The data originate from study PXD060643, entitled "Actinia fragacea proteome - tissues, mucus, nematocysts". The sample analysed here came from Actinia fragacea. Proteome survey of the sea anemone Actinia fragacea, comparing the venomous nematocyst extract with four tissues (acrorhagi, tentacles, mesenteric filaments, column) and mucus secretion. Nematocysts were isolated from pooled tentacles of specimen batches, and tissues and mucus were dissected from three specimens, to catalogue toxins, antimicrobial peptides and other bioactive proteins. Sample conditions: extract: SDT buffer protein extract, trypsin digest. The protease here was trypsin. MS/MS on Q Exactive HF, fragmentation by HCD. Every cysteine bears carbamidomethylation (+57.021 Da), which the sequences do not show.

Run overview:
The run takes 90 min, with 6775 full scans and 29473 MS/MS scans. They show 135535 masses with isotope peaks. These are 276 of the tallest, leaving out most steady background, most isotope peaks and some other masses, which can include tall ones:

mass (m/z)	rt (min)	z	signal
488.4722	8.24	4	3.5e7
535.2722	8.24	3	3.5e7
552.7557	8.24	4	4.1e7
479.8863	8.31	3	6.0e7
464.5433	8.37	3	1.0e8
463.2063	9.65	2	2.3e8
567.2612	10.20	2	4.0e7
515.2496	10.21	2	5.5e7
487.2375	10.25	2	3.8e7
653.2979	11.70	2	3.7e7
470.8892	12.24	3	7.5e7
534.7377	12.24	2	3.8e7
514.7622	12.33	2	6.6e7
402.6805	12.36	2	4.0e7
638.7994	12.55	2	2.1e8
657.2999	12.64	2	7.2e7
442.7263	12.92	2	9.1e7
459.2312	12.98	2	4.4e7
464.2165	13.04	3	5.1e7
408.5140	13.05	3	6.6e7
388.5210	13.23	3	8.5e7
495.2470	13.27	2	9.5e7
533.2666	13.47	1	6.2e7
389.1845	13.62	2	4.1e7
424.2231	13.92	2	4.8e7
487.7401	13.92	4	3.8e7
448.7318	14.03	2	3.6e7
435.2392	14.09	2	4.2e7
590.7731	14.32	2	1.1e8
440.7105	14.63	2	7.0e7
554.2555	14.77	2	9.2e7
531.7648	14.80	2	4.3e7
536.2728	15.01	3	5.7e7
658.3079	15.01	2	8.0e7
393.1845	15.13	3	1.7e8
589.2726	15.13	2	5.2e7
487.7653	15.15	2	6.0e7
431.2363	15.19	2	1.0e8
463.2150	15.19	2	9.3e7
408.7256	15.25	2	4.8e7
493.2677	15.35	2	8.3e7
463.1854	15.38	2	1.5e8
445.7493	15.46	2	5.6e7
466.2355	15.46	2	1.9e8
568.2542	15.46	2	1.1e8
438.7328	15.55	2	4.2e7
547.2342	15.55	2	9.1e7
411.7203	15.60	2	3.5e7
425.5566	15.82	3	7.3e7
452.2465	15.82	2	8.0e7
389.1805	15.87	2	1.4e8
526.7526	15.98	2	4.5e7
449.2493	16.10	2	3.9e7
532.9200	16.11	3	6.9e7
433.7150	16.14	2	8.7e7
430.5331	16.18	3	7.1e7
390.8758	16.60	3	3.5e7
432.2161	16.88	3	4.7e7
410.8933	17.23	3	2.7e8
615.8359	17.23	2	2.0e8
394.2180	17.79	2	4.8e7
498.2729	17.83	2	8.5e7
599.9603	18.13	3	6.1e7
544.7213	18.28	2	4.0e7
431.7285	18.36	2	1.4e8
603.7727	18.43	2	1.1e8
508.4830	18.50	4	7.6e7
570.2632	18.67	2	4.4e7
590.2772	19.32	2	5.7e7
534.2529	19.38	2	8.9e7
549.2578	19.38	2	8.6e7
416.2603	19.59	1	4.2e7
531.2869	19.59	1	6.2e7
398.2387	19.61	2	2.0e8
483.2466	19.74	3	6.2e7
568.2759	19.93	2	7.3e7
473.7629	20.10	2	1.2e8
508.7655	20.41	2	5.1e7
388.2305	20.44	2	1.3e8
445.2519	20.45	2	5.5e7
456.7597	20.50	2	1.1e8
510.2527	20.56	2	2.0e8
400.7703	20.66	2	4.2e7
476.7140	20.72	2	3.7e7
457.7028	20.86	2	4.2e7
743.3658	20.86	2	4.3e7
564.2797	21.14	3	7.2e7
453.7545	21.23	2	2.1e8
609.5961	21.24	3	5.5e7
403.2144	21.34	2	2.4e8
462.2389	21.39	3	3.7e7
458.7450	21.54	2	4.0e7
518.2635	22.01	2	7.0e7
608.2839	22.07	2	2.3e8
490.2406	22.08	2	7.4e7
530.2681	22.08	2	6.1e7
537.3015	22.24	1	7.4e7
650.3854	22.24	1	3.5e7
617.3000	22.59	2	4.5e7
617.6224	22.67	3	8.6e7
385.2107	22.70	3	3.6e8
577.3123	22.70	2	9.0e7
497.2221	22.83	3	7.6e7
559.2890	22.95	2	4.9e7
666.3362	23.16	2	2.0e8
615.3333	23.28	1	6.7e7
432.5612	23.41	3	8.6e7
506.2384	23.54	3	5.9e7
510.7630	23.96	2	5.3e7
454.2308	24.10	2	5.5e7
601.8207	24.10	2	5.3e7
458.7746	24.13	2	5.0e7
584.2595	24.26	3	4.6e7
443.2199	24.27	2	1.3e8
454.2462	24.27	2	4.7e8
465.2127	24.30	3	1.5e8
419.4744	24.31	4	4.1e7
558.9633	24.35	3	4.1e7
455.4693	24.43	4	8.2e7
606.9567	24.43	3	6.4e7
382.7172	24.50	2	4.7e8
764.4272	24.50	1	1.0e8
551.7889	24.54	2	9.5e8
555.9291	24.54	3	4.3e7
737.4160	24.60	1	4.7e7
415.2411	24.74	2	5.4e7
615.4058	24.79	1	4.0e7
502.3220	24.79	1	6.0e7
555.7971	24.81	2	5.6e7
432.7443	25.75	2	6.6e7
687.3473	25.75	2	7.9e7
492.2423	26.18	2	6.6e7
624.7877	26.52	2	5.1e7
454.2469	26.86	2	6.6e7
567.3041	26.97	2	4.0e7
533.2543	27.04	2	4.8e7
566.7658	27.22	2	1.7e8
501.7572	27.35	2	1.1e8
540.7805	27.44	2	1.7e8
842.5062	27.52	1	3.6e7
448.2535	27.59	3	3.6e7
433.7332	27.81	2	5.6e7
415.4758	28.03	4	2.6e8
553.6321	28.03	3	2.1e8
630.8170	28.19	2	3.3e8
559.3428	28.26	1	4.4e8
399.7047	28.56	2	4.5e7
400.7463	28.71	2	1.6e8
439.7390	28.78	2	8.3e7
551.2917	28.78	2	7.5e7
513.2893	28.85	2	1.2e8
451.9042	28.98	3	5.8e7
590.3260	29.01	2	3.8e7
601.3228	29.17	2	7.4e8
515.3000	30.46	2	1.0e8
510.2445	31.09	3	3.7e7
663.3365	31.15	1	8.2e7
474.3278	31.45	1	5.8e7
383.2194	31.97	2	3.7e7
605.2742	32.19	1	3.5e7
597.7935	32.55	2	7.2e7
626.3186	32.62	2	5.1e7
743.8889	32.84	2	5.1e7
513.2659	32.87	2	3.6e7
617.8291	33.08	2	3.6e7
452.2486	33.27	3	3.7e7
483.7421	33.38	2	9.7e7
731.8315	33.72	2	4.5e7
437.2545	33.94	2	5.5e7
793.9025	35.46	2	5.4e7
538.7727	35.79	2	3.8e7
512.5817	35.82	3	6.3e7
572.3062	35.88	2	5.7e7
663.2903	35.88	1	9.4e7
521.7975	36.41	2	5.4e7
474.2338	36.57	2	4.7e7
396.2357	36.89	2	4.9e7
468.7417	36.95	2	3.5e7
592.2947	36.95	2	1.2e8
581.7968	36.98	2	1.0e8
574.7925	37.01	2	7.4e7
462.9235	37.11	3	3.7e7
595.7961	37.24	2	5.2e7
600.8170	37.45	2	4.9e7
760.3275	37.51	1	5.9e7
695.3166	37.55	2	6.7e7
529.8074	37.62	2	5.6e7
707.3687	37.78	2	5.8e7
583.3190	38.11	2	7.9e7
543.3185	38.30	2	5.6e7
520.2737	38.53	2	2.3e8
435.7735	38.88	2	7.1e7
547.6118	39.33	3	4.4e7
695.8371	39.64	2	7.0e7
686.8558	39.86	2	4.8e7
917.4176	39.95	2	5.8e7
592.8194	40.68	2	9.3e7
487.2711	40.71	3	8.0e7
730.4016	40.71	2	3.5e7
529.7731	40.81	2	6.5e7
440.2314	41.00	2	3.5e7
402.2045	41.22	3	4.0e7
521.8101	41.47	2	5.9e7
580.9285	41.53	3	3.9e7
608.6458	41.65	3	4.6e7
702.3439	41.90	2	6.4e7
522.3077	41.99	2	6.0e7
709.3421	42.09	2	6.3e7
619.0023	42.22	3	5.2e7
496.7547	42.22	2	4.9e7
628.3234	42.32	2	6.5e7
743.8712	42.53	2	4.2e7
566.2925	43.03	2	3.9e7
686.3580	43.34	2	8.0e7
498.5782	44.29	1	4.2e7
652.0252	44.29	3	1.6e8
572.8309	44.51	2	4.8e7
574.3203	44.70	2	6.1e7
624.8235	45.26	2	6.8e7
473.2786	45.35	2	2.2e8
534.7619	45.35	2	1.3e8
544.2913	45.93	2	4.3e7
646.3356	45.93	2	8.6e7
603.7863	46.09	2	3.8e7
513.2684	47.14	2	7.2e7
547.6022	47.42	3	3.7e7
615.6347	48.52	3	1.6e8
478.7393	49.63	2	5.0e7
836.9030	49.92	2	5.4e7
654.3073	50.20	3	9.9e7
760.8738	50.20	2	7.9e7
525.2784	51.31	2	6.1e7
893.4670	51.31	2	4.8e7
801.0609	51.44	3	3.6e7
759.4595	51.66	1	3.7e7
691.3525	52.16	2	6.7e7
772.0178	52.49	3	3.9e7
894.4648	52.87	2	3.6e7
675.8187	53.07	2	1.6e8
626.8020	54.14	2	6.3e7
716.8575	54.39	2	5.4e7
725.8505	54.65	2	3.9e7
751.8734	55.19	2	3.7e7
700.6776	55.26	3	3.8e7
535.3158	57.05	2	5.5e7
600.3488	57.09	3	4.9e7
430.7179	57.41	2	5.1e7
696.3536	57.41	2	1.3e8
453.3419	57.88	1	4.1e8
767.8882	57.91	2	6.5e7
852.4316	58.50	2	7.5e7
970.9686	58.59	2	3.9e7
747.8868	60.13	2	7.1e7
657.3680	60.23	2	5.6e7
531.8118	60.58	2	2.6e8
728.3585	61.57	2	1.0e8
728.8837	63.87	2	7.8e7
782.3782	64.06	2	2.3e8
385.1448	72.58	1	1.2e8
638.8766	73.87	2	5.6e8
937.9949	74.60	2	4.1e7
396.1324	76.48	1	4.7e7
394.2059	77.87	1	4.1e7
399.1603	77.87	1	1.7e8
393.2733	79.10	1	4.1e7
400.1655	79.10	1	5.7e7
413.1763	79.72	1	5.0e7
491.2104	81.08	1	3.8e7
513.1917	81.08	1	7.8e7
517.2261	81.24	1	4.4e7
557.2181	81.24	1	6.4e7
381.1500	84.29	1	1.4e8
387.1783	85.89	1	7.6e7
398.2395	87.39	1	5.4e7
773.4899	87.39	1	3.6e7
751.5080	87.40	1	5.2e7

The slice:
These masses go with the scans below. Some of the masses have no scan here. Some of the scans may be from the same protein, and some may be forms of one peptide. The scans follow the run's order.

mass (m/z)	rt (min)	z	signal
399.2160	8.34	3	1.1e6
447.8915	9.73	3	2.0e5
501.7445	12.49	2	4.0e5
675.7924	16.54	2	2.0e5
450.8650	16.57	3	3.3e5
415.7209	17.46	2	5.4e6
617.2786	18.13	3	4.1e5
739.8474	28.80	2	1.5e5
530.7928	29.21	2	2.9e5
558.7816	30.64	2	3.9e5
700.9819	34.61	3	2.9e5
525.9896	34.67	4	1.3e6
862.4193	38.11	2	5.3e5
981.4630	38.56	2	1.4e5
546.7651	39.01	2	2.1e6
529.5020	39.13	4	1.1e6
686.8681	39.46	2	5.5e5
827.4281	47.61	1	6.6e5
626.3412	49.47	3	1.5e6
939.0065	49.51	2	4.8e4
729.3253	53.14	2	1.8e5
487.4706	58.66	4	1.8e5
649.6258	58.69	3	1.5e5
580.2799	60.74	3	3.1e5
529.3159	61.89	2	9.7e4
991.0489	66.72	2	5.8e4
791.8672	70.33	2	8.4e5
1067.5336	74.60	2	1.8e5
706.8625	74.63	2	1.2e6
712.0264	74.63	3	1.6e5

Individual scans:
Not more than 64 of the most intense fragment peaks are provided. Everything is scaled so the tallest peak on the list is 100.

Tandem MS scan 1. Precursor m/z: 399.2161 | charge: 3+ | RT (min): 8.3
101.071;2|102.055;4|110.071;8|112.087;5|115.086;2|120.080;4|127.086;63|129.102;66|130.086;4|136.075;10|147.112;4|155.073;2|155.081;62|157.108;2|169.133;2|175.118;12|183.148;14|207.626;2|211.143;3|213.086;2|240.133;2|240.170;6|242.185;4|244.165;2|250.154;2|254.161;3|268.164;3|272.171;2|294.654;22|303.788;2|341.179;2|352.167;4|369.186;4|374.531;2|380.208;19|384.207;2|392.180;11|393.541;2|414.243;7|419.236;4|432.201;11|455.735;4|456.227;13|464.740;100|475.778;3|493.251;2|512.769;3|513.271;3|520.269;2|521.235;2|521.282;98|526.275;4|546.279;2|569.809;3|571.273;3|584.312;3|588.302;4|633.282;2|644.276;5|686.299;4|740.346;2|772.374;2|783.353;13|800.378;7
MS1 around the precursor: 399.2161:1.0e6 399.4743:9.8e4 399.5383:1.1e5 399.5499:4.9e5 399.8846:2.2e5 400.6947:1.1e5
Best hit: GPIKPDRPCR
Assignment confidence: confident, 99%
From: Riboflavin-binding protein-like (LOC116308411, A0A6P8J4S3, Actinia tenebrosa)
Labelled peaks: 175.118 (y1); 432.201 (y3); 588.302 (y4); 294.654 (y4^2); 352.167 (y5^2); 800.378 (y6); 464.740 (y7^2); 521.282 (y8^2); 569.809 (y9^2); 380.208 (y9^3); 155.081 (b2); 268.164 (b3); 157.108 (y1-18); 571.273 (y4-17); 686.299 (y5-17); 783.353 (y6-17); 392.180 (y6-17^2); 455.735 (y7-18^2); 456.227 (y7-17^2); 512.769 (y8-17^2); 250.154 (b3-18); 127.086 (a2); 240.170 (a3); 393.541 (prec-17^3); 183.148 (internal PI-28); 211.143 (internal PI); 213.086 (internal PD); 242.185 (internal IK); 254.161 (internal RP); 341.179 (internal KPD); 369.186 (internal PDR); 112.087 (immonium R-17); 513.271 (y8-17^2 13C)

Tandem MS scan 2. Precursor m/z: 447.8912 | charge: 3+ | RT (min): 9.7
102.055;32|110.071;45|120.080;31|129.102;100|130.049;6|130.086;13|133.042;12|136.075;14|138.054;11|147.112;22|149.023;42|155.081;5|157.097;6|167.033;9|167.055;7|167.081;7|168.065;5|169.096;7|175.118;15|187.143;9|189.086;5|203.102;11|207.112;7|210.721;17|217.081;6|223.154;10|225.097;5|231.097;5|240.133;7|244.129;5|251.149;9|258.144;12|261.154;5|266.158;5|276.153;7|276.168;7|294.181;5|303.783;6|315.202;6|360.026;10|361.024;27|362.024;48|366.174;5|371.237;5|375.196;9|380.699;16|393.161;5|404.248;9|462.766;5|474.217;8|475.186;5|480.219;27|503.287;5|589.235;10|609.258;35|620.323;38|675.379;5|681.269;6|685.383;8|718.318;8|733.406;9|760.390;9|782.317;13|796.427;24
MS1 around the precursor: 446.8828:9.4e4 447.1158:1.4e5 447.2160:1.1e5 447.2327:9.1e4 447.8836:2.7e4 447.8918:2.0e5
Best hit: HLDNELSEKEK
Assignment confidence: confident, 99%
From: GRIP and coiled-coil domain-containing protein 2-like (LOC116301995, A0A6P8IJG5, Actinia tenebrosa)
Labelled peaks: 147.112 (y1); 276.153 (y2); 404.248 (y3); 620.323 (y5); 733.406 (y6); 251.149 (b2); 366.174 (b3); 480.219 (b4); 609.258 (b5); 129.102 (y1-18); 130.086 (y1-17); 258.144 (y2-18); 223.154 (a2); 474.217 (internal SEKE); 102.055 (immonium E); 110.071 (immonium H)

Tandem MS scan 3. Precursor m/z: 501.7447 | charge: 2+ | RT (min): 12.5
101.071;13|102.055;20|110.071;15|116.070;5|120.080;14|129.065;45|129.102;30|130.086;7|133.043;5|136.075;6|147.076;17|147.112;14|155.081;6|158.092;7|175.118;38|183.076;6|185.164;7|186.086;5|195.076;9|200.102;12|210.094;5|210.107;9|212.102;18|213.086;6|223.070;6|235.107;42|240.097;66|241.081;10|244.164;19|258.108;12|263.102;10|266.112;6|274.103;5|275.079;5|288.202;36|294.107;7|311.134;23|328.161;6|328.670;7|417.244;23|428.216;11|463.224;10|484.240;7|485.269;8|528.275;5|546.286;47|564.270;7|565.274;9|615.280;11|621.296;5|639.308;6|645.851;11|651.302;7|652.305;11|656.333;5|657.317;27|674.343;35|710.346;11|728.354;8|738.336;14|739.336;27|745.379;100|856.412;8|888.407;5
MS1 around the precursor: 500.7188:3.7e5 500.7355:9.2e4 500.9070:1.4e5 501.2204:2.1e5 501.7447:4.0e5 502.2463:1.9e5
Best hit: EQAQEELR
Assignment confidence: confident, 99%
From: Synaptojanin-2-binding protein-like (LOC116296833, A0A6P8HZF0, Actinia tenebrosa)
Labelled peaks: 175.118 (y1); 288.202 (y2); 417.244 (y3); 546.286 (y4); 674.343 (y5); 745.379 (y6); 258.108 (b2); 158.092 (y1-17); 528.275 (y4-18); 656.333 (y5-18); 657.317 (y5-17); 328.670 (y5-18^2); 728.354 (y6-17); 856.412 (y7-17); 428.216 (y7-18^2); 240.097 (b2-18); 241.081 (b2-17); 311.134 (b3-18); 102.055 (a1); 200.102 (internal QA); 328.161 (internal QAQ); 101.071 (immonium Q)
Probable co-eluting peptide: DFSSTGSSGR (2+), giving 263.102 (b2); 463.224 (y5); 564.270 (y6); 651.302 (y7); 738.336 (y8)

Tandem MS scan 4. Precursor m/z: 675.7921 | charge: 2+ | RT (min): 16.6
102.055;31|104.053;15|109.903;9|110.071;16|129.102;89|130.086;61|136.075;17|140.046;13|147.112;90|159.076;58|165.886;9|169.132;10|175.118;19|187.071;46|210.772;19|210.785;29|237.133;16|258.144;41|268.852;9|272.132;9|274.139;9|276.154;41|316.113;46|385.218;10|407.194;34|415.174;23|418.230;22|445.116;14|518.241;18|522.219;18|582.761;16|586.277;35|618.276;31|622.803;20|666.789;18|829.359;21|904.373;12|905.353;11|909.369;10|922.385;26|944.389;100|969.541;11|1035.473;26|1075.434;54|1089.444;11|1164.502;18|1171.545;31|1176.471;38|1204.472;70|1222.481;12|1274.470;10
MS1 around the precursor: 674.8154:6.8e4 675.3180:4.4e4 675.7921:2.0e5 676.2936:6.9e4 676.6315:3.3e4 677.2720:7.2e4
Best hit: DAEIERDDMEK
Assignment confidence: confident, 99%
From: GRIP and coiled-coil domain-containing protein 2-like (LOC116301995, A0A6P8IJG5, Actinia tenebrosa)
Labelled peaks: 147.112 (y1); 276.154 (y2); 407.194 (y3); 522.219 (y4); 922.385 (y7); 1035.473 (y8); 518.241 (y8^2); 1164.502 (y9); 582.761 (y9^2); 618.276 (y10^2); 187.071 (b2); 316.113 (b3); 829.359 (b7); 944.389 (b8); 1075.434 (b9); 1204.472 (b10); 129.102 (y1-18); 130.086 (y1-17); 258.144 (y2-18); 904.373 (y7-18); 905.353 (y7-17); 159.076 (a2); 1176.471 (a10); 666.789 (prec-18^2); 272.132 (internal RD); 102.055 (immonium E); 104.053 (immonium M)

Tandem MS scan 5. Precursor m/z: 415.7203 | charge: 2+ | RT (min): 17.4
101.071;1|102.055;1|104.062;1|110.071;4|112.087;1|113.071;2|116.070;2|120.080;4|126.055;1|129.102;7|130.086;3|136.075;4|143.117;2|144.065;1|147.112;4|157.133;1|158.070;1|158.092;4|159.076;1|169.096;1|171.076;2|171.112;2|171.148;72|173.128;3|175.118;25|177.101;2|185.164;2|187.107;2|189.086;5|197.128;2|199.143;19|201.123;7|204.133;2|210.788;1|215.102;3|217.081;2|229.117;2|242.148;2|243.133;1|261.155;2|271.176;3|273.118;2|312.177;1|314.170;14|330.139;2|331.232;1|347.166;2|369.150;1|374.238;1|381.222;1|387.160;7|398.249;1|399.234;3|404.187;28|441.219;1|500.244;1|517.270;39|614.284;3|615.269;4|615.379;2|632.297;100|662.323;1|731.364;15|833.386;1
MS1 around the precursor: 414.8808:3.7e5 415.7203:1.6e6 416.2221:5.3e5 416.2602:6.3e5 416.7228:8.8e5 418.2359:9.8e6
Best hit: VVDIGGDR
Assignment confidence: confident, 99%
From: GRIP and coiled-coil domain-containing protein 2-like (LOC116301995, A0A6P8IJG5, Actinia tenebrosa)
Labelled peaks: 175.118 (y1); 347.166 (y3); 404.187 (y4); 517.270 (y5); 632.297 (y6); 731.364 (y7); 199.143 (b2); 314.170 (b3); 158.092 (y1-17); 273.118 (y2-17); 330.139 (y3-17); 387.160 (y4-17); 500.244 (y5-17); 614.284 (y6-18); 615.269 (y6-17); 171.148 (a2); 143.117 (internal IG-28); 171.112 (internal IG); 187.107 (internal VD-28); 201.123 (internal DI-28); 215.102 (internal VD); 229.117 (internal DI); 112.087 (immonium R-17)

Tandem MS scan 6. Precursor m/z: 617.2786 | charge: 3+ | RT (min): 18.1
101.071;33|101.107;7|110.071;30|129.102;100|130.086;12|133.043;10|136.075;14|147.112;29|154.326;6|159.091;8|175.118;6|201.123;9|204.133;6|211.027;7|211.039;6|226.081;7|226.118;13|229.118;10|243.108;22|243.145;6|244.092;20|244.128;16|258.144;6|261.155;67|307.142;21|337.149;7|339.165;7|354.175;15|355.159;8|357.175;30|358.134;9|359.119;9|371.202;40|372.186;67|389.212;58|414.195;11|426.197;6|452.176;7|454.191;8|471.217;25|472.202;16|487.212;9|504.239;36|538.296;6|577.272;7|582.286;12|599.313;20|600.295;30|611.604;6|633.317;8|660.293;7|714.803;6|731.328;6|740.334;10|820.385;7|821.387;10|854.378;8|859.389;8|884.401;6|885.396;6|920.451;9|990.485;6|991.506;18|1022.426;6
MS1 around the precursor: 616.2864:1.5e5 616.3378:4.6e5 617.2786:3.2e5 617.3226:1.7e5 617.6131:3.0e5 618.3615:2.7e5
Best hit: KDTWEAQHNYGNVCK
Assignment confidence: confident, 99%
From: GRIP and coiled-coil domain-containing protein 2-like (LOC116301995, A0A6P8IJG5, Actinia tenebrosa)
Labelled peaks: 147.112 (y1); 307.142 (y2); 577.272 (y5); 740.334 (y6); 854.378 (y7); 244.128 (b2); 660.293 (b5); 731.328 (b6); 859.389 (b7); 129.102 (y1-18); 130.086 (y1-17); 226.118 (b2-18); 101.107 (a1); 611.604 (prec-17^3); 101.071 (immonium Q); 110.071 (immonium H); 133.043 (immonium C(cam)); 136.075 (immonium Y); 159.091 (immonium W)

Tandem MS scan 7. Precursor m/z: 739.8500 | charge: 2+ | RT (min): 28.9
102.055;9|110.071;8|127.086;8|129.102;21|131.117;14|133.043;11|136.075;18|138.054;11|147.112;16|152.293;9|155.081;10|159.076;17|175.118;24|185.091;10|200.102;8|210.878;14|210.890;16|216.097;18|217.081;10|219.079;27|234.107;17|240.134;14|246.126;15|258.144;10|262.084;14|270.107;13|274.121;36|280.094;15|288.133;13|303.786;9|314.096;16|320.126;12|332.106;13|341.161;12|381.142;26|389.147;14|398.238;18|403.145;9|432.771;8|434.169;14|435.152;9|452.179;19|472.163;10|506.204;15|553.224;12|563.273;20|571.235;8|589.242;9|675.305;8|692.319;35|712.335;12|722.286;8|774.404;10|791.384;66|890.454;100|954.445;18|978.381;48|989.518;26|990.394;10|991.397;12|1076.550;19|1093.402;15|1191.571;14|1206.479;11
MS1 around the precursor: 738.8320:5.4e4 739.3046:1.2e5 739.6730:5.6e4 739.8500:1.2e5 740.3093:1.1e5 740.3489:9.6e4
Best hit: ASEDSVVVESSVDR
Assignment confidence: confident, 99%
From: GRIP and coiled-coil domain-containing protein 2-like (LOC116301995, A0A6P8IJG5, Actinia tenebrosa)
Labelled peaks: 175.118 (y1); 563.273 (y5); 692.319 (y6); 791.384 (y7); 890.454 (y8); 989.518 (y9); 1076.550 (y10); 1191.571 (y11); 159.076 (b2); 403.145 (b4); 589.242 (b6); 270.107 (b3-18); 472.163 (b5-18); 571.235 (b6-18); 314.096 (internal SED-18); 332.106 (internal SED); 102.055 (immonium E)

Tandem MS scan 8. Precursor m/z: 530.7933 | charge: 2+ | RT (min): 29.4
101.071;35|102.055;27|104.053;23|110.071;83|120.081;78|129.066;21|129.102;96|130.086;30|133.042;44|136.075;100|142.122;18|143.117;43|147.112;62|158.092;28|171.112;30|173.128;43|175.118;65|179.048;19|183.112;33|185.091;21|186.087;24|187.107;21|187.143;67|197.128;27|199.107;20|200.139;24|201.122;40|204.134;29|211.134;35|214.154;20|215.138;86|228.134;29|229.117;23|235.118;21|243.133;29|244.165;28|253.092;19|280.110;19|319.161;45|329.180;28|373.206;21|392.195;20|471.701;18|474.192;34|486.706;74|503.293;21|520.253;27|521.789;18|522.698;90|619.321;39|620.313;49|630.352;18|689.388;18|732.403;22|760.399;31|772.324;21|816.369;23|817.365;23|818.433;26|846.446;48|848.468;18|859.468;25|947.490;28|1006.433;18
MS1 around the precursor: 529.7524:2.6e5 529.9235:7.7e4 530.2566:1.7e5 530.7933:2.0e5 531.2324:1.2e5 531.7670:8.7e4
Best hit: ITNLVQNMK
Assignment confidence: confident, 99%
From: Glypican-6-like (LOC116286808, A0A6P8H9T8, Actinia tenebrosa)
Labelled peaks: 147.112 (y1); 392.195 (y3); 520.253 (y4); 619.321 (y5); 732.403 (y6); 846.446 (y7); 947.490 (y8); 215.138 (b2); 329.180 (b3); 129.102 (y1-18); 130.086 (y1-17); 197.128 (b2-18); 187.143 (a2); 521.789 (prec-18^2); 101.071 (immonium Q); 104.053 (immonium M)

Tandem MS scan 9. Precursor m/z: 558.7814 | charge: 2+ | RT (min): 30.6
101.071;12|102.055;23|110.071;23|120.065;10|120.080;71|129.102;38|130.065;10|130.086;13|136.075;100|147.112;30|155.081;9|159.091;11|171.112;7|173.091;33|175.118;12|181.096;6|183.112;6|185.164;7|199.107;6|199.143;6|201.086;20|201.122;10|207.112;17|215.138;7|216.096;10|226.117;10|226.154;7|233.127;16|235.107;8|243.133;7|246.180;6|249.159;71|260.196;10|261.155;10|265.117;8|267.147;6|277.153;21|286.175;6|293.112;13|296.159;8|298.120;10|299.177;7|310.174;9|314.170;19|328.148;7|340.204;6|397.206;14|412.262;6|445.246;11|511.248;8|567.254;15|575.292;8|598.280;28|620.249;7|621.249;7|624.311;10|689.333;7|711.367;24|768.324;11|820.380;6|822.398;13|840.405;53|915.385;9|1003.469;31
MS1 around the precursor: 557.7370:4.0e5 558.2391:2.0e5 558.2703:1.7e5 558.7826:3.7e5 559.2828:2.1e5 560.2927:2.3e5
Best hit: IYELSNSYK
Assignment confidence: confident, 99%
From: GRIP and coiled-coil domain-containing protein 2-like (LOC116301995, A0A6P8IJG5, Actinia tenebrosa)
Labelled peaks: 147.112 (y1); 310.174 (y2); 397.206 (y3); 511.248 (y4); 598.280 (y5); 711.367 (y6); 840.405 (y7); 1003.469 (y8); 277.153 (b2); 129.102 (y1-18); 130.086 (y1-17); 822.398 (y7-18); 249.159 (a2); 183.112 (internal LS-18); 201.122 (internal LS); 215.138 (internal EL-28); 243.133 (internal EL); 265.117 (internal YE-28); 293.112 (internal YE); 102.055 (immonium E); 136.075 (immonium Y)

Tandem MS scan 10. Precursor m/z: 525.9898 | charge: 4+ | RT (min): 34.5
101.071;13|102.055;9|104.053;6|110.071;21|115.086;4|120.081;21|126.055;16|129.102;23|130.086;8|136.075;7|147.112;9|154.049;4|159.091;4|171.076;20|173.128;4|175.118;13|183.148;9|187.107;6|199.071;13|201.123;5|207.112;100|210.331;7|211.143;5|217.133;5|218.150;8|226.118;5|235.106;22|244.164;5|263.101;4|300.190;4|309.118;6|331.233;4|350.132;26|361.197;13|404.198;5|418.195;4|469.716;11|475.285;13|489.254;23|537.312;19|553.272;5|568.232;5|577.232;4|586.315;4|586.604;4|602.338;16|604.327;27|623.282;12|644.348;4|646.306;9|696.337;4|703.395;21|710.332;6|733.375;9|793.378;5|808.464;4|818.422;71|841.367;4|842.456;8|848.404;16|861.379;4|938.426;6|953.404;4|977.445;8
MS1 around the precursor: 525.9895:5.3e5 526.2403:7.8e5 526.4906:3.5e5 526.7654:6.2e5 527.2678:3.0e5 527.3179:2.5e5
Best hit: ESQDNHVADKEDMLQWR
Assignment confidence: confident, 99%
From: GRIP and coiled-coil domain-containing protein 2-like (LOC116301995, A0A6P8IJG5, Actinia tenebrosa)
Labelled peaks: 175.118 (y1); 361.197 (y2); 489.254 (y3); 602.338 (y4); 733.375 (y5); 848.404 (y6); 977.445 (y7); 553.272 (y8^2); 646.306 (y10^2); 199.071 (b2-18); 102.055 (a1); 101.071 (immonium Q); 104.053 (immonium M); 110.071 (immonium H); 159.091 (immonium W)

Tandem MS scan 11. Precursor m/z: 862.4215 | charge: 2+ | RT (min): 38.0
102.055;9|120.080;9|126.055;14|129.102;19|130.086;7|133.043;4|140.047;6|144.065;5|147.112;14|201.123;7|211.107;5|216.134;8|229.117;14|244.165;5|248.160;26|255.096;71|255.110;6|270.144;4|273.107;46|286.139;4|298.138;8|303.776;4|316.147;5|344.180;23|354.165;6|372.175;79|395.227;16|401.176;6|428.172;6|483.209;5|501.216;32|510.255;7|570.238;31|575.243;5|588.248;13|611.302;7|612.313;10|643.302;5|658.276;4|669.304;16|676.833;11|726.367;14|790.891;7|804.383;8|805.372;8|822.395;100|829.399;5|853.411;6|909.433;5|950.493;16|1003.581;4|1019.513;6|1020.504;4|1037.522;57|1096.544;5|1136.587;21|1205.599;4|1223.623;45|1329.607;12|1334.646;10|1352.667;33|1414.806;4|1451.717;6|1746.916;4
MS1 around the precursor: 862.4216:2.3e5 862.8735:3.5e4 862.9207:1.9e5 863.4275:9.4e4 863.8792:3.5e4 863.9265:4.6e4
Best hit: [Acetyl]-TEVESVSKPNTDFTK
Assignment confidence: confident, 99%
From: La-related protein 1B-like (LOC116291868, A0A6P8HJB4, Actinia tenebrosa)
Labelled peaks: 147.112 (y1); 248.160 (y2); 395.227 (y3); 510.255 (y4); 611.302 (y5); 822.395 (y7); 950.493 (y8); 1037.522 (y9); 1136.587 (y10); 1223.623 (y11); 612.313 (y11^2); 1352.667 (y12); 676.833 (y12^2); 1451.717 (y13); 726.367 (y13^2); 790.891 (y14^2); 144.065 (b1); 273.107 (b2); 372.175 (b3); 501.216 (b4); 588.248 (b5); 1329.607 (b12); 129.102 (y1-18); 130.086 (y1-17); 804.383 (y7-18); 805.372 (y7-17); 1019.513 (y9-18); 1020.504 (y9-17); 1205.599 (y11-18); 1334.646 (y12-18); 255.096 (b2-18); 354.165 (b3-18); 483.209 (b4-18); 570.238 (b5-18); 669.304 (b6-18); 344.180 (a3); 853.411 (prec-18^2); 201.123 (internal EV-28); 211.107 (internal EV-18); 216.134 (internal SK); 229.117 (internal EV); 298.138 (internal VES-18); 316.147 (internal VES); 428.172 (internal PNTD); 575.243 (internal PNTDF); 102.055 (immonium E); 120.080 (immonium F)

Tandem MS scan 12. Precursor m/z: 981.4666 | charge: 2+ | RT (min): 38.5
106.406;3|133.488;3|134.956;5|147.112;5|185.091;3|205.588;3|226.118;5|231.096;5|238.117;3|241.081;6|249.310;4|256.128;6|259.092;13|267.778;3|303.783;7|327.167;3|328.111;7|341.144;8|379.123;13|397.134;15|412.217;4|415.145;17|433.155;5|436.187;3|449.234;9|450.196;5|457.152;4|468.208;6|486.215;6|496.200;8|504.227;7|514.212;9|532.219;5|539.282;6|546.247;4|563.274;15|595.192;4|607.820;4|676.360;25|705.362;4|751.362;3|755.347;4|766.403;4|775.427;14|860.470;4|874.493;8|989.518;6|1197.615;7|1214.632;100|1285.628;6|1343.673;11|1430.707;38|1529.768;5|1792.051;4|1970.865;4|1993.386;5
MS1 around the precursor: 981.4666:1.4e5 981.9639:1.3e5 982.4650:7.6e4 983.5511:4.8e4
Best hit: EESSVSEPQDVVLNSTNK
Assignment confidence: confident, 99%
From: La-related protein 1B-like (LOC116291868, A0A6P8HJB4, Actinia tenebrosa)
Labelled peaks: 147.112 (y1); 449.234 (y4); 563.274 (y5); 676.360 (y6); 775.427 (y7); 874.493 (y8); 989.518 (y9); 1214.632 (y11); 607.820 (y11^2); 1343.673 (y12); 1430.707 (y13); 1529.768 (y14); 259.092 (b2); 433.155 (b4); 532.219 (b5); 546.247 (y5-17); 1197.615 (y11-17); 241.081 (b2-18); 328.111 (b3-18); 415.145 (b4-18); 514.212 (b5-18); 231.096 (a2); 504.227 (a5); 226.118 (internal PQ); 341.144 (internal PQD); 539.282 (internal PQDVV)

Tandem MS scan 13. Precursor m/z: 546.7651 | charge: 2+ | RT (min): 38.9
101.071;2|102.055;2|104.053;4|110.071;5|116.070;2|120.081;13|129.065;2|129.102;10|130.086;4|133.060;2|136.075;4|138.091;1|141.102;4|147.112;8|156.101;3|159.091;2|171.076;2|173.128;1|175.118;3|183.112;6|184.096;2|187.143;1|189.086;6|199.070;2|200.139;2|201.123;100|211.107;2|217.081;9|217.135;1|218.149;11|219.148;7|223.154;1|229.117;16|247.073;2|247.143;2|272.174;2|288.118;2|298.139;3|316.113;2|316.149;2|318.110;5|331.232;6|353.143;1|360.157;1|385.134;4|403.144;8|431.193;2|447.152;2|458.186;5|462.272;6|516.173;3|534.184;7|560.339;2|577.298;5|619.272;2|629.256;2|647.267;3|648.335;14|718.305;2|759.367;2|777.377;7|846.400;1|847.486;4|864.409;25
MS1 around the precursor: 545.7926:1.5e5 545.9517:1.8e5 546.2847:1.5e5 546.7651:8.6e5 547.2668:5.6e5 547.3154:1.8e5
Best hit: DLSEADMIAK
Assignment confidence: confident, 99%
From: GRIP and coiled-coil domain-containing protein 2-like (LOC116301995, A0A6P8IJG5, Actinia tenebrosa)
Labelled peaks: 147.112 (y1); 218.149 (y2); 331.232 (y3); 462.272 (y4); 577.298 (y5); 648.335 (y6); 777.377 (y7); 864.409 (y8); 229.117 (b2); 316.149 (b3); 129.102 (y1-18); 130.086 (y1-17); 200.139 (y2-18); 759.367 (y7-18); 846.400 (y8-18); 211.107 (b2-18); 298.139 (b3-18); 201.123 (a2); 189.086 (internal SE-28); 199.070 (internal SE-18); 217.081 (internal SE); 247.073 (internal DM); 288.118 (internal SEA); 316.113 (internal EAD); 318.110 (internal ADM); 360.157 (internal DMI); 403.144 (internal SEAD); 431.193 (internal ADMI); 447.152 (internal EADM); 102.055 (immonium E); 104.053 (immonium M)

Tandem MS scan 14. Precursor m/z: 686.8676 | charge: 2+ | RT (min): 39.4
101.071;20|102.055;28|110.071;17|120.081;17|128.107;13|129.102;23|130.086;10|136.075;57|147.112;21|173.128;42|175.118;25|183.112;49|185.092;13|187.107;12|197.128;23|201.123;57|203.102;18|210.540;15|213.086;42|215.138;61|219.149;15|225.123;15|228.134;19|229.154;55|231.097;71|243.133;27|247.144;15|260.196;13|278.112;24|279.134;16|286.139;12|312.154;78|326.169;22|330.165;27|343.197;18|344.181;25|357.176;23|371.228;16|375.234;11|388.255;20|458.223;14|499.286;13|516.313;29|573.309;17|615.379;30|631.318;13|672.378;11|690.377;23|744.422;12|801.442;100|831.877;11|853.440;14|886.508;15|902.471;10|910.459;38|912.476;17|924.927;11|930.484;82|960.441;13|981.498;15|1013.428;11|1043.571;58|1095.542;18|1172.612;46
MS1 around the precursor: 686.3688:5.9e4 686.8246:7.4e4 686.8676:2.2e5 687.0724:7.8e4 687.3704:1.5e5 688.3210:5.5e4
Best hit: VTELEGEVQQLK
Assignment confidence: confident, 99%
From: GRIP and coiled-coil domain-containing protein 2-like (LOC116301995, A0A6P8IJG5, Actinia tenebrosa)
Labelled peaks: 147.112 (y1); 260.196 (y2); 388.255 (y3); 516.313 (y4); 615.379 (y5); 744.422 (y6); 801.442 (y7); 930.484 (y8); 1043.571 (y9); 1172.612 (y10); 201.123 (b2); 330.165 (b3); 129.102 (y1-18); 130.086 (y1-17); 371.228 (y3-17); 499.286 (y4-17); 912.476 (y8-18); 183.112 (b2-18); 312.154 (b3-18); 173.128 (a2); 203.102 (internal TE-28); 213.086 (internal TE-18); 215.138 (internal EL-28); 225.123 (internal EL-18); 228.134 (internal VQ); 231.097 (internal TE); 243.133 (internal EL); 286.139 (internal GEV); 326.169 (internal TEL-18); 344.181 (internal TEL); 357.176 (internal EVQ); 101.071 (immonium Q); 102.055 (immonium E)

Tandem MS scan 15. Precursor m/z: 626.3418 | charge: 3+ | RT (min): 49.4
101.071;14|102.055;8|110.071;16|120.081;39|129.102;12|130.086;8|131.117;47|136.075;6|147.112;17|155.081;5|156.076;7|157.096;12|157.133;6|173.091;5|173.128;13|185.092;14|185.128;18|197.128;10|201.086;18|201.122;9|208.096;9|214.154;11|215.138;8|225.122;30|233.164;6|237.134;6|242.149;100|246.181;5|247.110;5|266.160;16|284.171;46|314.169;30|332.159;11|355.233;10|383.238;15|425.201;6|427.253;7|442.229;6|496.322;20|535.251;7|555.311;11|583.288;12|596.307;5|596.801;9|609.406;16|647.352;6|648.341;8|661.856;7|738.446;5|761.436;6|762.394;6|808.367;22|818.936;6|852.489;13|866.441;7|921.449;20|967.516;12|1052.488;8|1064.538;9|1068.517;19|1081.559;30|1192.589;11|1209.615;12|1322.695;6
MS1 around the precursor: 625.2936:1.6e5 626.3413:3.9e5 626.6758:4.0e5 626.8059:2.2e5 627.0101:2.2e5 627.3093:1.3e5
Best hit: LQIAELQNDNEILVHK
Assignment confidence: confident, 99%
From: GRIP and coiled-coil domain-containing protein 2-like (LOC116301995, A0A6P8IJG5, Actinia tenebrosa)
Labelled peaks: 147.112 (y1); 284.171 (y2); 383.238 (y3); 496.322 (y4); 609.406 (y5); 738.446 (y6); 852.489 (y7); 967.516 (y8); 1081.559 (y9); 1209.615 (y10); 1322.695 (y11); 661.856 (y11^2); 242.149 (b2); 355.233 (b3); 555.311 (b5); 129.102 (y1-18); 130.086 (y1-17); 266.160 (y2-18); 1064.538 (y9-17); 1192.589 (y10-17); 596.307 (y10-18^2); 596.801 (y10-17^2); 225.122 (b2-17); 214.154 (a2); 157.133 (internal IA-28); 173.091 (internal AE-28); 185.128 (internal IA); 201.086 (internal AE); 237.134 (internal VH); 314.169 (internal IAE); 427.253 (internal IAEL); 442.229 (internal QIAE); 101.071 (immonium Q); 102.055 (immonium E); 110.071 (immonium H)
Probable co-eluting peptide: SPFLCICEVK (2+), giving 185.092 (b2); 246.181 (y2); 332.159 (b3); 535.251 (y4); 808.367 (y6); 921.449 (y7); 1068.517 (y8)

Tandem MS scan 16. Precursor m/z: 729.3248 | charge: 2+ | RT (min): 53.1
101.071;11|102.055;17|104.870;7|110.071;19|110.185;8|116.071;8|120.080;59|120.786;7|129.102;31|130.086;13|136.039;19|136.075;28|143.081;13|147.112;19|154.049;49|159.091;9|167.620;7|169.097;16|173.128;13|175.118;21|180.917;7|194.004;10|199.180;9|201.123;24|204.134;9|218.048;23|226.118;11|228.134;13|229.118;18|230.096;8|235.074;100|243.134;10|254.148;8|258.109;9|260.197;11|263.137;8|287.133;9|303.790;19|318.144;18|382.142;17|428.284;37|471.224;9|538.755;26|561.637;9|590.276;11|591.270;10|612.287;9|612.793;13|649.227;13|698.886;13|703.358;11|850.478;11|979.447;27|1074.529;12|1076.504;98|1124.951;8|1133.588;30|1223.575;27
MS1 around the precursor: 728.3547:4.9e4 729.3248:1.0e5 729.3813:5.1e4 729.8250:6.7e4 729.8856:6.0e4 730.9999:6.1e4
Best hit: SM[Oxidation]FPCFDEPALK
Assignment confidence: confident, 99%
From: Aminopeptidase (LOC116303099, A0A6P8IPN2, Actinia tenebrosa)
Labelled peaks: 147.112 (y1); 260.197 (y2); 428.284 (y4); 979.447 (y8); 1076.504 (y9); 538.755 (y9^2); 1223.575 (y10); 612.287 (y10^2); 235.074 (b2); 382.142 (b3); 129.102 (y1-18); 130.086 (y1-17); 318.144 (b3-64); 169.097 (internal PA); 649.227 (internal PCFDE); 102.055 (immonium E); 120.080 (immonium F); 612.793 (y10^2 13C)

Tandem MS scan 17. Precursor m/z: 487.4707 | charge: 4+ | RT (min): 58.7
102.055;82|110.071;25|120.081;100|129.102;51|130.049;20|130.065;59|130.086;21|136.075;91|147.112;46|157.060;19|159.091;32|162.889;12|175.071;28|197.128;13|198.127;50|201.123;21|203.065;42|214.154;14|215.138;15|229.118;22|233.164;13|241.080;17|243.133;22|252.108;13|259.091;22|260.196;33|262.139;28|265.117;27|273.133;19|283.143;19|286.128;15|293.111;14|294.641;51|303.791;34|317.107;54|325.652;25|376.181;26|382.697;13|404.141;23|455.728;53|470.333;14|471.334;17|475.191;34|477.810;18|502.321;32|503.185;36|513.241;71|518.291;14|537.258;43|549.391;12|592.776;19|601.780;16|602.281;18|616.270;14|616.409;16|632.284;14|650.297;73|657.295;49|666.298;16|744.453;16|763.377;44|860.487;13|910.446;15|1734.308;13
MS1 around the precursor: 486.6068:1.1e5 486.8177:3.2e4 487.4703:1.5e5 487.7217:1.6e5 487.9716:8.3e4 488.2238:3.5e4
Best hit: SDNWLEEYFLHHNDK
Assignment confidence: confident, 99%
From: Riboflavin-binding protein-like (LOC116308411, A0A6P8J4S3, Actinia tenebrosa)
Labelled peaks: 147.112 (y1); 262.139 (y2); 376.181 (y3); 513.241 (y4); 650.297 (y5); 325.652 (y5^2); 763.377 (y6); 910.446 (y7); 455.728 (y7^2); 537.258 (y8^2); 601.780 (y9^2); 666.298 (y10^2); 203.065 (b2); 317.107 (b3); 503.185 (b4); 616.270 (b5); 129.102 (y1-18); 130.086 (y1-17); 632.284 (y5-18); 592.776 (y9-18^2); 657.295 (y10-18^2); 175.071 (a2); 475.191 (a4); 215.138 (internal LE-28); 241.080 (internal EE-18); 243.133 (internal LE); 252.108 (internal HN); 259.091 (internal EE); 265.117 (internal EY-28); 293.111 (internal EY); 102.055 (immonium E); 110.071 (immonium H); 120.081 (immonium F); 136.075 (immonium Y); 159.091 (immonium W); 602.281 (y9^2 13C)

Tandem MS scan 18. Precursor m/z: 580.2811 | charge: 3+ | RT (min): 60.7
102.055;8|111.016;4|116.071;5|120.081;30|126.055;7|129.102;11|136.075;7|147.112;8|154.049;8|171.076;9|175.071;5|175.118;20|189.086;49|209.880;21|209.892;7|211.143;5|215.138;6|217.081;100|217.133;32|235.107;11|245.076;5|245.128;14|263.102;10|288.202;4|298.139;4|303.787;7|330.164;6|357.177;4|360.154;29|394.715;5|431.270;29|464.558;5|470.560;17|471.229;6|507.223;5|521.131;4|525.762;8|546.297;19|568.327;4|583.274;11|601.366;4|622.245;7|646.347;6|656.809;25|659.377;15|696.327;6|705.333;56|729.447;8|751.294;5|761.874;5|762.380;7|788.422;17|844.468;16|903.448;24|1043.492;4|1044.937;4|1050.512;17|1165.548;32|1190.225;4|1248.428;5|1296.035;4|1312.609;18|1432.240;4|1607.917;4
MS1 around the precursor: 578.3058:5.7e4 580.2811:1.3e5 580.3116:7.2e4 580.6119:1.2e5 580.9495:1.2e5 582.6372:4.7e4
Best hit: SELPFDFDELDGAKR
Assignment confidence: confident, 99%
From: GRIP and coiled-coil domain-containing protein 2-like (LOC116301995, A0A6P8IJG5, Actinia tenebrosa)
Labelled peaks: 175.118 (y1); 431.270 (y4); 546.297 (y5); 659.377 (y6); 788.422 (y7); 394.715 (y7^2); 903.448 (y8); 1050.512 (y9); 525.762 (y9^2); 1165.548 (y10); 583.274 (y10^2); 1312.609 (y11); 656.809 (y11^2); 705.333 (y12^2); 470.560 (y12^3); 761.874 (y13^2); 217.081 (b2); 330.164 (b3); 696.327 (y12-18^2); 189.086 (a2); 211.143 (internal LP); 217.133 (internal PF-28); 235.107 (internal FD-28); 245.076 (internal DE); 245.128 (internal PF); 263.102 (internal FD); 357.177 (internal LDGA); 360.154 (internal PFD); 507.223 (internal PFDF); 622.245 (internal PFDFD); 751.294 (internal PFDFDE); 102.055 (immonium E); 120.081 (immonium F); 762.380 (y13^2 13C)

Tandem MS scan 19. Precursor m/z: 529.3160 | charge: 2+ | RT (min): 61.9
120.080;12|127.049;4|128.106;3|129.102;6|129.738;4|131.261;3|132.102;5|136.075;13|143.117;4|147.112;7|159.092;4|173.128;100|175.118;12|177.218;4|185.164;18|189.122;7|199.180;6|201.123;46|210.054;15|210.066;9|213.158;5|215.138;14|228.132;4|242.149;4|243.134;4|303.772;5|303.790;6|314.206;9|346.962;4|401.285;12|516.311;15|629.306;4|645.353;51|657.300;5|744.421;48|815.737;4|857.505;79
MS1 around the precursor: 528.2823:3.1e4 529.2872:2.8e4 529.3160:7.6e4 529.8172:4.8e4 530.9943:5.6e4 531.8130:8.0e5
Best hit: unassigned

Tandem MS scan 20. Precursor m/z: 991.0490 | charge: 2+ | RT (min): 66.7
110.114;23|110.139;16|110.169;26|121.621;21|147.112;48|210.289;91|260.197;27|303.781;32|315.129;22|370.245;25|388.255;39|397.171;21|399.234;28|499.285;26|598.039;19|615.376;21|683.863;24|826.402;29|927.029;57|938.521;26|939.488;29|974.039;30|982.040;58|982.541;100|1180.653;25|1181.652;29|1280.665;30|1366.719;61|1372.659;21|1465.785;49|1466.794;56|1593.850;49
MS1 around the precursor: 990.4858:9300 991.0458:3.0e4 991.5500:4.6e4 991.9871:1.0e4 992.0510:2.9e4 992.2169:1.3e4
Best hit: none found

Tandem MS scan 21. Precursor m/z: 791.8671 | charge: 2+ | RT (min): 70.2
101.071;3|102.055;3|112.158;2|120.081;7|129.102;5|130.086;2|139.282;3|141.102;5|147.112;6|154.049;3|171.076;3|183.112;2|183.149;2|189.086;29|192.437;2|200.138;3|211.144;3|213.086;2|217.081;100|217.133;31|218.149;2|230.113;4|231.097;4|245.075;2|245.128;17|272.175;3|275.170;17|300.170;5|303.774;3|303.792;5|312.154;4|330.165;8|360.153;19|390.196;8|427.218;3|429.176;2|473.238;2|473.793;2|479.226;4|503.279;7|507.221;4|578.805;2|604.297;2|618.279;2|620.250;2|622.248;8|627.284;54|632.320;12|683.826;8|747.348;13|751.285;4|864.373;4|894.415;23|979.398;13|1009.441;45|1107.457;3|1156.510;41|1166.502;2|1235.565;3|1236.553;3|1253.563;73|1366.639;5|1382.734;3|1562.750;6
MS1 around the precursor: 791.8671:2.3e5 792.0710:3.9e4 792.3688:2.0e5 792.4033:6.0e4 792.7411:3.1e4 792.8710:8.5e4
Against scan 18, the neutral mass is about 156.10 Da lighter. The peaks in common include that scan's b2 and b3. Shifted by that mass: that scan's y4 to 275.170 (y3 here), y5 to 390.196 (y4 here), y6 to 503.279 (y5 here), y7 to 632.320 (y6 here), y8 to 747.348 (y7 here).
Best hit: SELPFDFDELDGAK
Assignment confidence: confident, 99%
From: GRIP and coiled-coil domain-containing protein 2-like (LOC116301995, A0A6P8IJG5, Actinia tenebrosa)
Labelled peaks: 147.112 (y1); 218.149 (y2); 275.170 (y3); 390.196 (y4); 503.279 (y5); 632.320 (y6); 747.348 (y7); 894.415 (y8); 1009.441 (y9); 1156.510 (y10); 1253.563 (y11); 627.284 (y11^2); 1366.639 (y12); 683.826 (y12^2); 217.081 (b2); 330.165 (b3); 427.218 (b4); 129.102 (y1-18); 130.086 (y1-17); 200.138 (y2-18); 618.279 (y11-18^2); 312.154 (b3-18); 189.086 (a2); 183.149 (internal LP-28); 211.144 (internal LP); 217.133 (internal PF-28); 245.075 (internal DE); 245.128 (internal PF); 360.153 (internal PFD); 473.238 (internal LPFD); 507.221 (internal PFDF); 622.248 (internal PFDFD); 751.285 (internal PFDFDE); 102.055 (immonium E); 120.081 (immonium F)

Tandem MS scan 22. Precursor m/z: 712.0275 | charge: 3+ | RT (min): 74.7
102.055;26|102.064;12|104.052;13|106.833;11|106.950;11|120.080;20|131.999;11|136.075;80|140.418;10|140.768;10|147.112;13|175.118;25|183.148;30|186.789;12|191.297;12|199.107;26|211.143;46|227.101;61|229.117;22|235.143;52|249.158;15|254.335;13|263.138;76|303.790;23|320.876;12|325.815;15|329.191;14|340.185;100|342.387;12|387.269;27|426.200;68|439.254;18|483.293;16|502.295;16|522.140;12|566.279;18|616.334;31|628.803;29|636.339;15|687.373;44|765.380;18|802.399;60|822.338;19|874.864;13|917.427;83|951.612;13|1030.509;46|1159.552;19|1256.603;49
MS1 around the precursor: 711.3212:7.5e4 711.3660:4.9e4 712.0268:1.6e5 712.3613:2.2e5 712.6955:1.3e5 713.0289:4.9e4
Best hit: VYYLPLEPELDDANDVLR
Assignment confidence: confident, 99%
From: dCMP deaminase (LOC116286849, A0A6P8H1R2, Actinia tenebrosa)
Labelled peaks: 175.118 (y1); 387.269 (y3); 502.295 (y4); 616.334 (y5); 687.373 (y6); 802.399 (y7); 917.427 (y8); 1030.509 (y9); 1159.552 (y10); 1256.603 (y11); 628.803 (y11^2); 263.138 (b2); 426.200 (b3); 636.339 (b5); 235.143 (a2); 183.148 (internal LP-28); 199.107 (internal EP-28); 211.143 (internal LP); 227.101 (internal EP); 229.117 (internal LD); 340.185 (internal PLE); 566.279 (internal PLEPE); 102.055 (immonium E); 136.075 (immonium Y)

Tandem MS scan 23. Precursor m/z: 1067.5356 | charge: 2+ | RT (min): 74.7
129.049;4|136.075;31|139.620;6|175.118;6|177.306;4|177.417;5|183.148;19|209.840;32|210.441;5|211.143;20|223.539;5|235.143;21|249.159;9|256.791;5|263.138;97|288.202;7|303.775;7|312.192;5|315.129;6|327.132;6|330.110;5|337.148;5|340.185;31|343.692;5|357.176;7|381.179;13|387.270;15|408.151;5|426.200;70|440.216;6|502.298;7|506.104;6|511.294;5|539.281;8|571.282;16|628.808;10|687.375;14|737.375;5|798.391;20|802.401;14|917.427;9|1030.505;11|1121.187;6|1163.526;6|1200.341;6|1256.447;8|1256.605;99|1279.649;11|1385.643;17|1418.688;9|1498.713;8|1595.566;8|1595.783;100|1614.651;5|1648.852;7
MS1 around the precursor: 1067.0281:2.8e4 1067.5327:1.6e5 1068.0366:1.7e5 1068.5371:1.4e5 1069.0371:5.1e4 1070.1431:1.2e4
The same neutral mass as scan 22, in a different charge state and at about the same time. Shared peaks include scan 22's y3, y4, y6, y7, y8, y9, y11 and y11^2.
Best hit: VYYLPLEPELDDANDVLR
Assignment confidence: confident, 99%
From: dCMP deaminase (LOC116286849, A0A6P8H1R2, Actinia tenebrosa)
Labelled peaks: 175.118 (y1); 288.202 (y2); 387.270 (y3); 502.298 (y4); 687.375 (y6); 802.401 (y7); 917.427 (y8); 1030.505 (y9); 1256.605 (y11); 628.808 (y11^2); 1385.643 (y12); 1595.783 (y14); 798.391 (y14^2); 263.138 (b2); 426.200 (b3); 539.281 (b4); 235.143 (a2); 183.148 (internal LP-28); 211.143 (internal LP); 327.132 (internal YY); 340.185 (internal PLE); 440.216 (internal YYL); 136.075 (immonium Y)

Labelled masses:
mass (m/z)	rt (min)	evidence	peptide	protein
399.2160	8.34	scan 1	GPIKPDRPCR	Riboflavin-binding protein-like (A0A6P8J4S3)
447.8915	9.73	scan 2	HLDNELSEKEK	GRIP and coiled-coil domain-containing protein 2-like (A0A6P8IJG5)
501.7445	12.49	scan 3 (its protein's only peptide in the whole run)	EQAQEELR	Synaptojanin-2-binding protein-like (A0A6P8HZF0) (rests on one peptide)
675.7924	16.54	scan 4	DAEIERDDMEK	GRIP and coiled-coil domain-containing protein 2-like (A0A6P8IJG5)
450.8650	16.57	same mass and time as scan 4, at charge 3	DAEIERDDMEK	GRIP and coiled-coil domain-containing protein 2-like (A0A6P8IJG5)
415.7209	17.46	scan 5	VVDIGGDR	GRIP and coiled-coil domain-containing protein 2-like (A0A6P8IJG5)
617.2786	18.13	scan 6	KDTWEAQHNYGNVCK	GRIP and coiled-coil domain-containing protein 2-like (A0A6P8IJG5)
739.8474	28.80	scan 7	ASEDSVVVESSVDR	GRIP and coiled-coil domain-containing protein 2-like (A0A6P8IJG5)
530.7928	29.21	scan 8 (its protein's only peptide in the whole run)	ITNLVQNMK	Glypican-6-like (A0A6P8H9T8) (rests on one peptide)
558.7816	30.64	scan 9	IYELSNSYK	GRIP and coiled-coil domain-containing protein 2-like (A0A6P8IJG5)
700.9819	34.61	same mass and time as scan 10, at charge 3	ESQDNHVADKEDMLQWR	GRIP and coiled-coil domain-containing protein 2-like (A0A6P8IJG5)
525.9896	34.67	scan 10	ESQDNHVADKEDMLQWR	GRIP and coiled-coil domain-containing protein 2-like (A0A6P8IJG5)
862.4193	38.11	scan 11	[Acetyl]-TEVESVSKPNTDFTK	La-related protein 1B-like (A0A6P8HJB4)
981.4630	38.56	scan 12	EESSVSEPQDVVLNSTNK	La-related protein 1B-like (A0A6P8HJB4)
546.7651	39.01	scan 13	DLSEADMIAK	GRIP and coiled-coil domain-containing protein 2-like (A0A6P8IJG5)
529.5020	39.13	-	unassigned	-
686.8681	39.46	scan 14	VTELEGEVQQLK	GRIP and coiled-coil domain-containing protein 2-like (A0A6P8IJG5)
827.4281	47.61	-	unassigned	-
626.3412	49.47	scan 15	LQIAELQNDNEILVHK	GRIP and coiled-coil domain-containing protein 2-like (A0A6P8IJG5)
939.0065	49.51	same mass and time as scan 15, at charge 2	LQIAELQNDNEILVHK	GRIP and coiled-coil domain-containing protein 2-like (A0A6P8IJG5)
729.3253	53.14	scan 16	SM[Oxidation]FPCFDEPALK	Aminopeptidase (A0A6P8IPN2)
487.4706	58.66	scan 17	SDNWLEEYFLHHNDK	Riboflavin-binding protein-like (A0A6P8J4S3)
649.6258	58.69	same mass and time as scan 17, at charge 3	SDNWLEEYFLHHNDK	Riboflavin-binding protein-like (A0A6P8J4S3)
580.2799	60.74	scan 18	SELPFDFDELDGAKR	GRIP and coiled-coil domain-containing protein 2-like (A0A6P8IJG5)
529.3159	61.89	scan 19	unassigned	-
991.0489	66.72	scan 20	unassigned	-
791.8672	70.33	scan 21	SELPFDFDELDGAK	GRIP and coiled-coil domain-containing protein 2-like (A0A6P8IJG5)
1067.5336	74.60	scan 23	VYYLPLEPELDDANDVLR	dCMP deaminase (A0A6P8H1R2)
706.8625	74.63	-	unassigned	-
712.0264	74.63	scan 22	VYYLPLEPELDDANDVLR	dCMP deaminase (A0A6P8H1R2)

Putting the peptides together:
- Scans 1 and 17: 2 peptides of Riboflavin-binding protein-like (LOC116308411, A0A6P8J4S3, Actinia tenebrosa). These scans cover residues 29-53 of its 102 residues.
- Scans 2, 4, 5, 6, 7, 9, 10, 13, 14, 15, 18 and 21: 12 peptides of GRIP and coiled-coil domain-containing protein 2-like (LOC116301995, A0A6P8IJG5, Actinia tenebrosa). These scans cover residues 1957-1973, 2114-2128, 2239-2253, 2271-2281, 2353-2364, 2421-2431, 2484-2493, 2616-2640, 2716-2729 and 2798-2805 of its 2836 residues.
- Scans 11 and 12: 2 peptides of La-related protein 1B-like (LOC116291868, A0A6P8HJB4, Actinia tenebrosa). These scans cover residues 2-34 of its 1206 residues.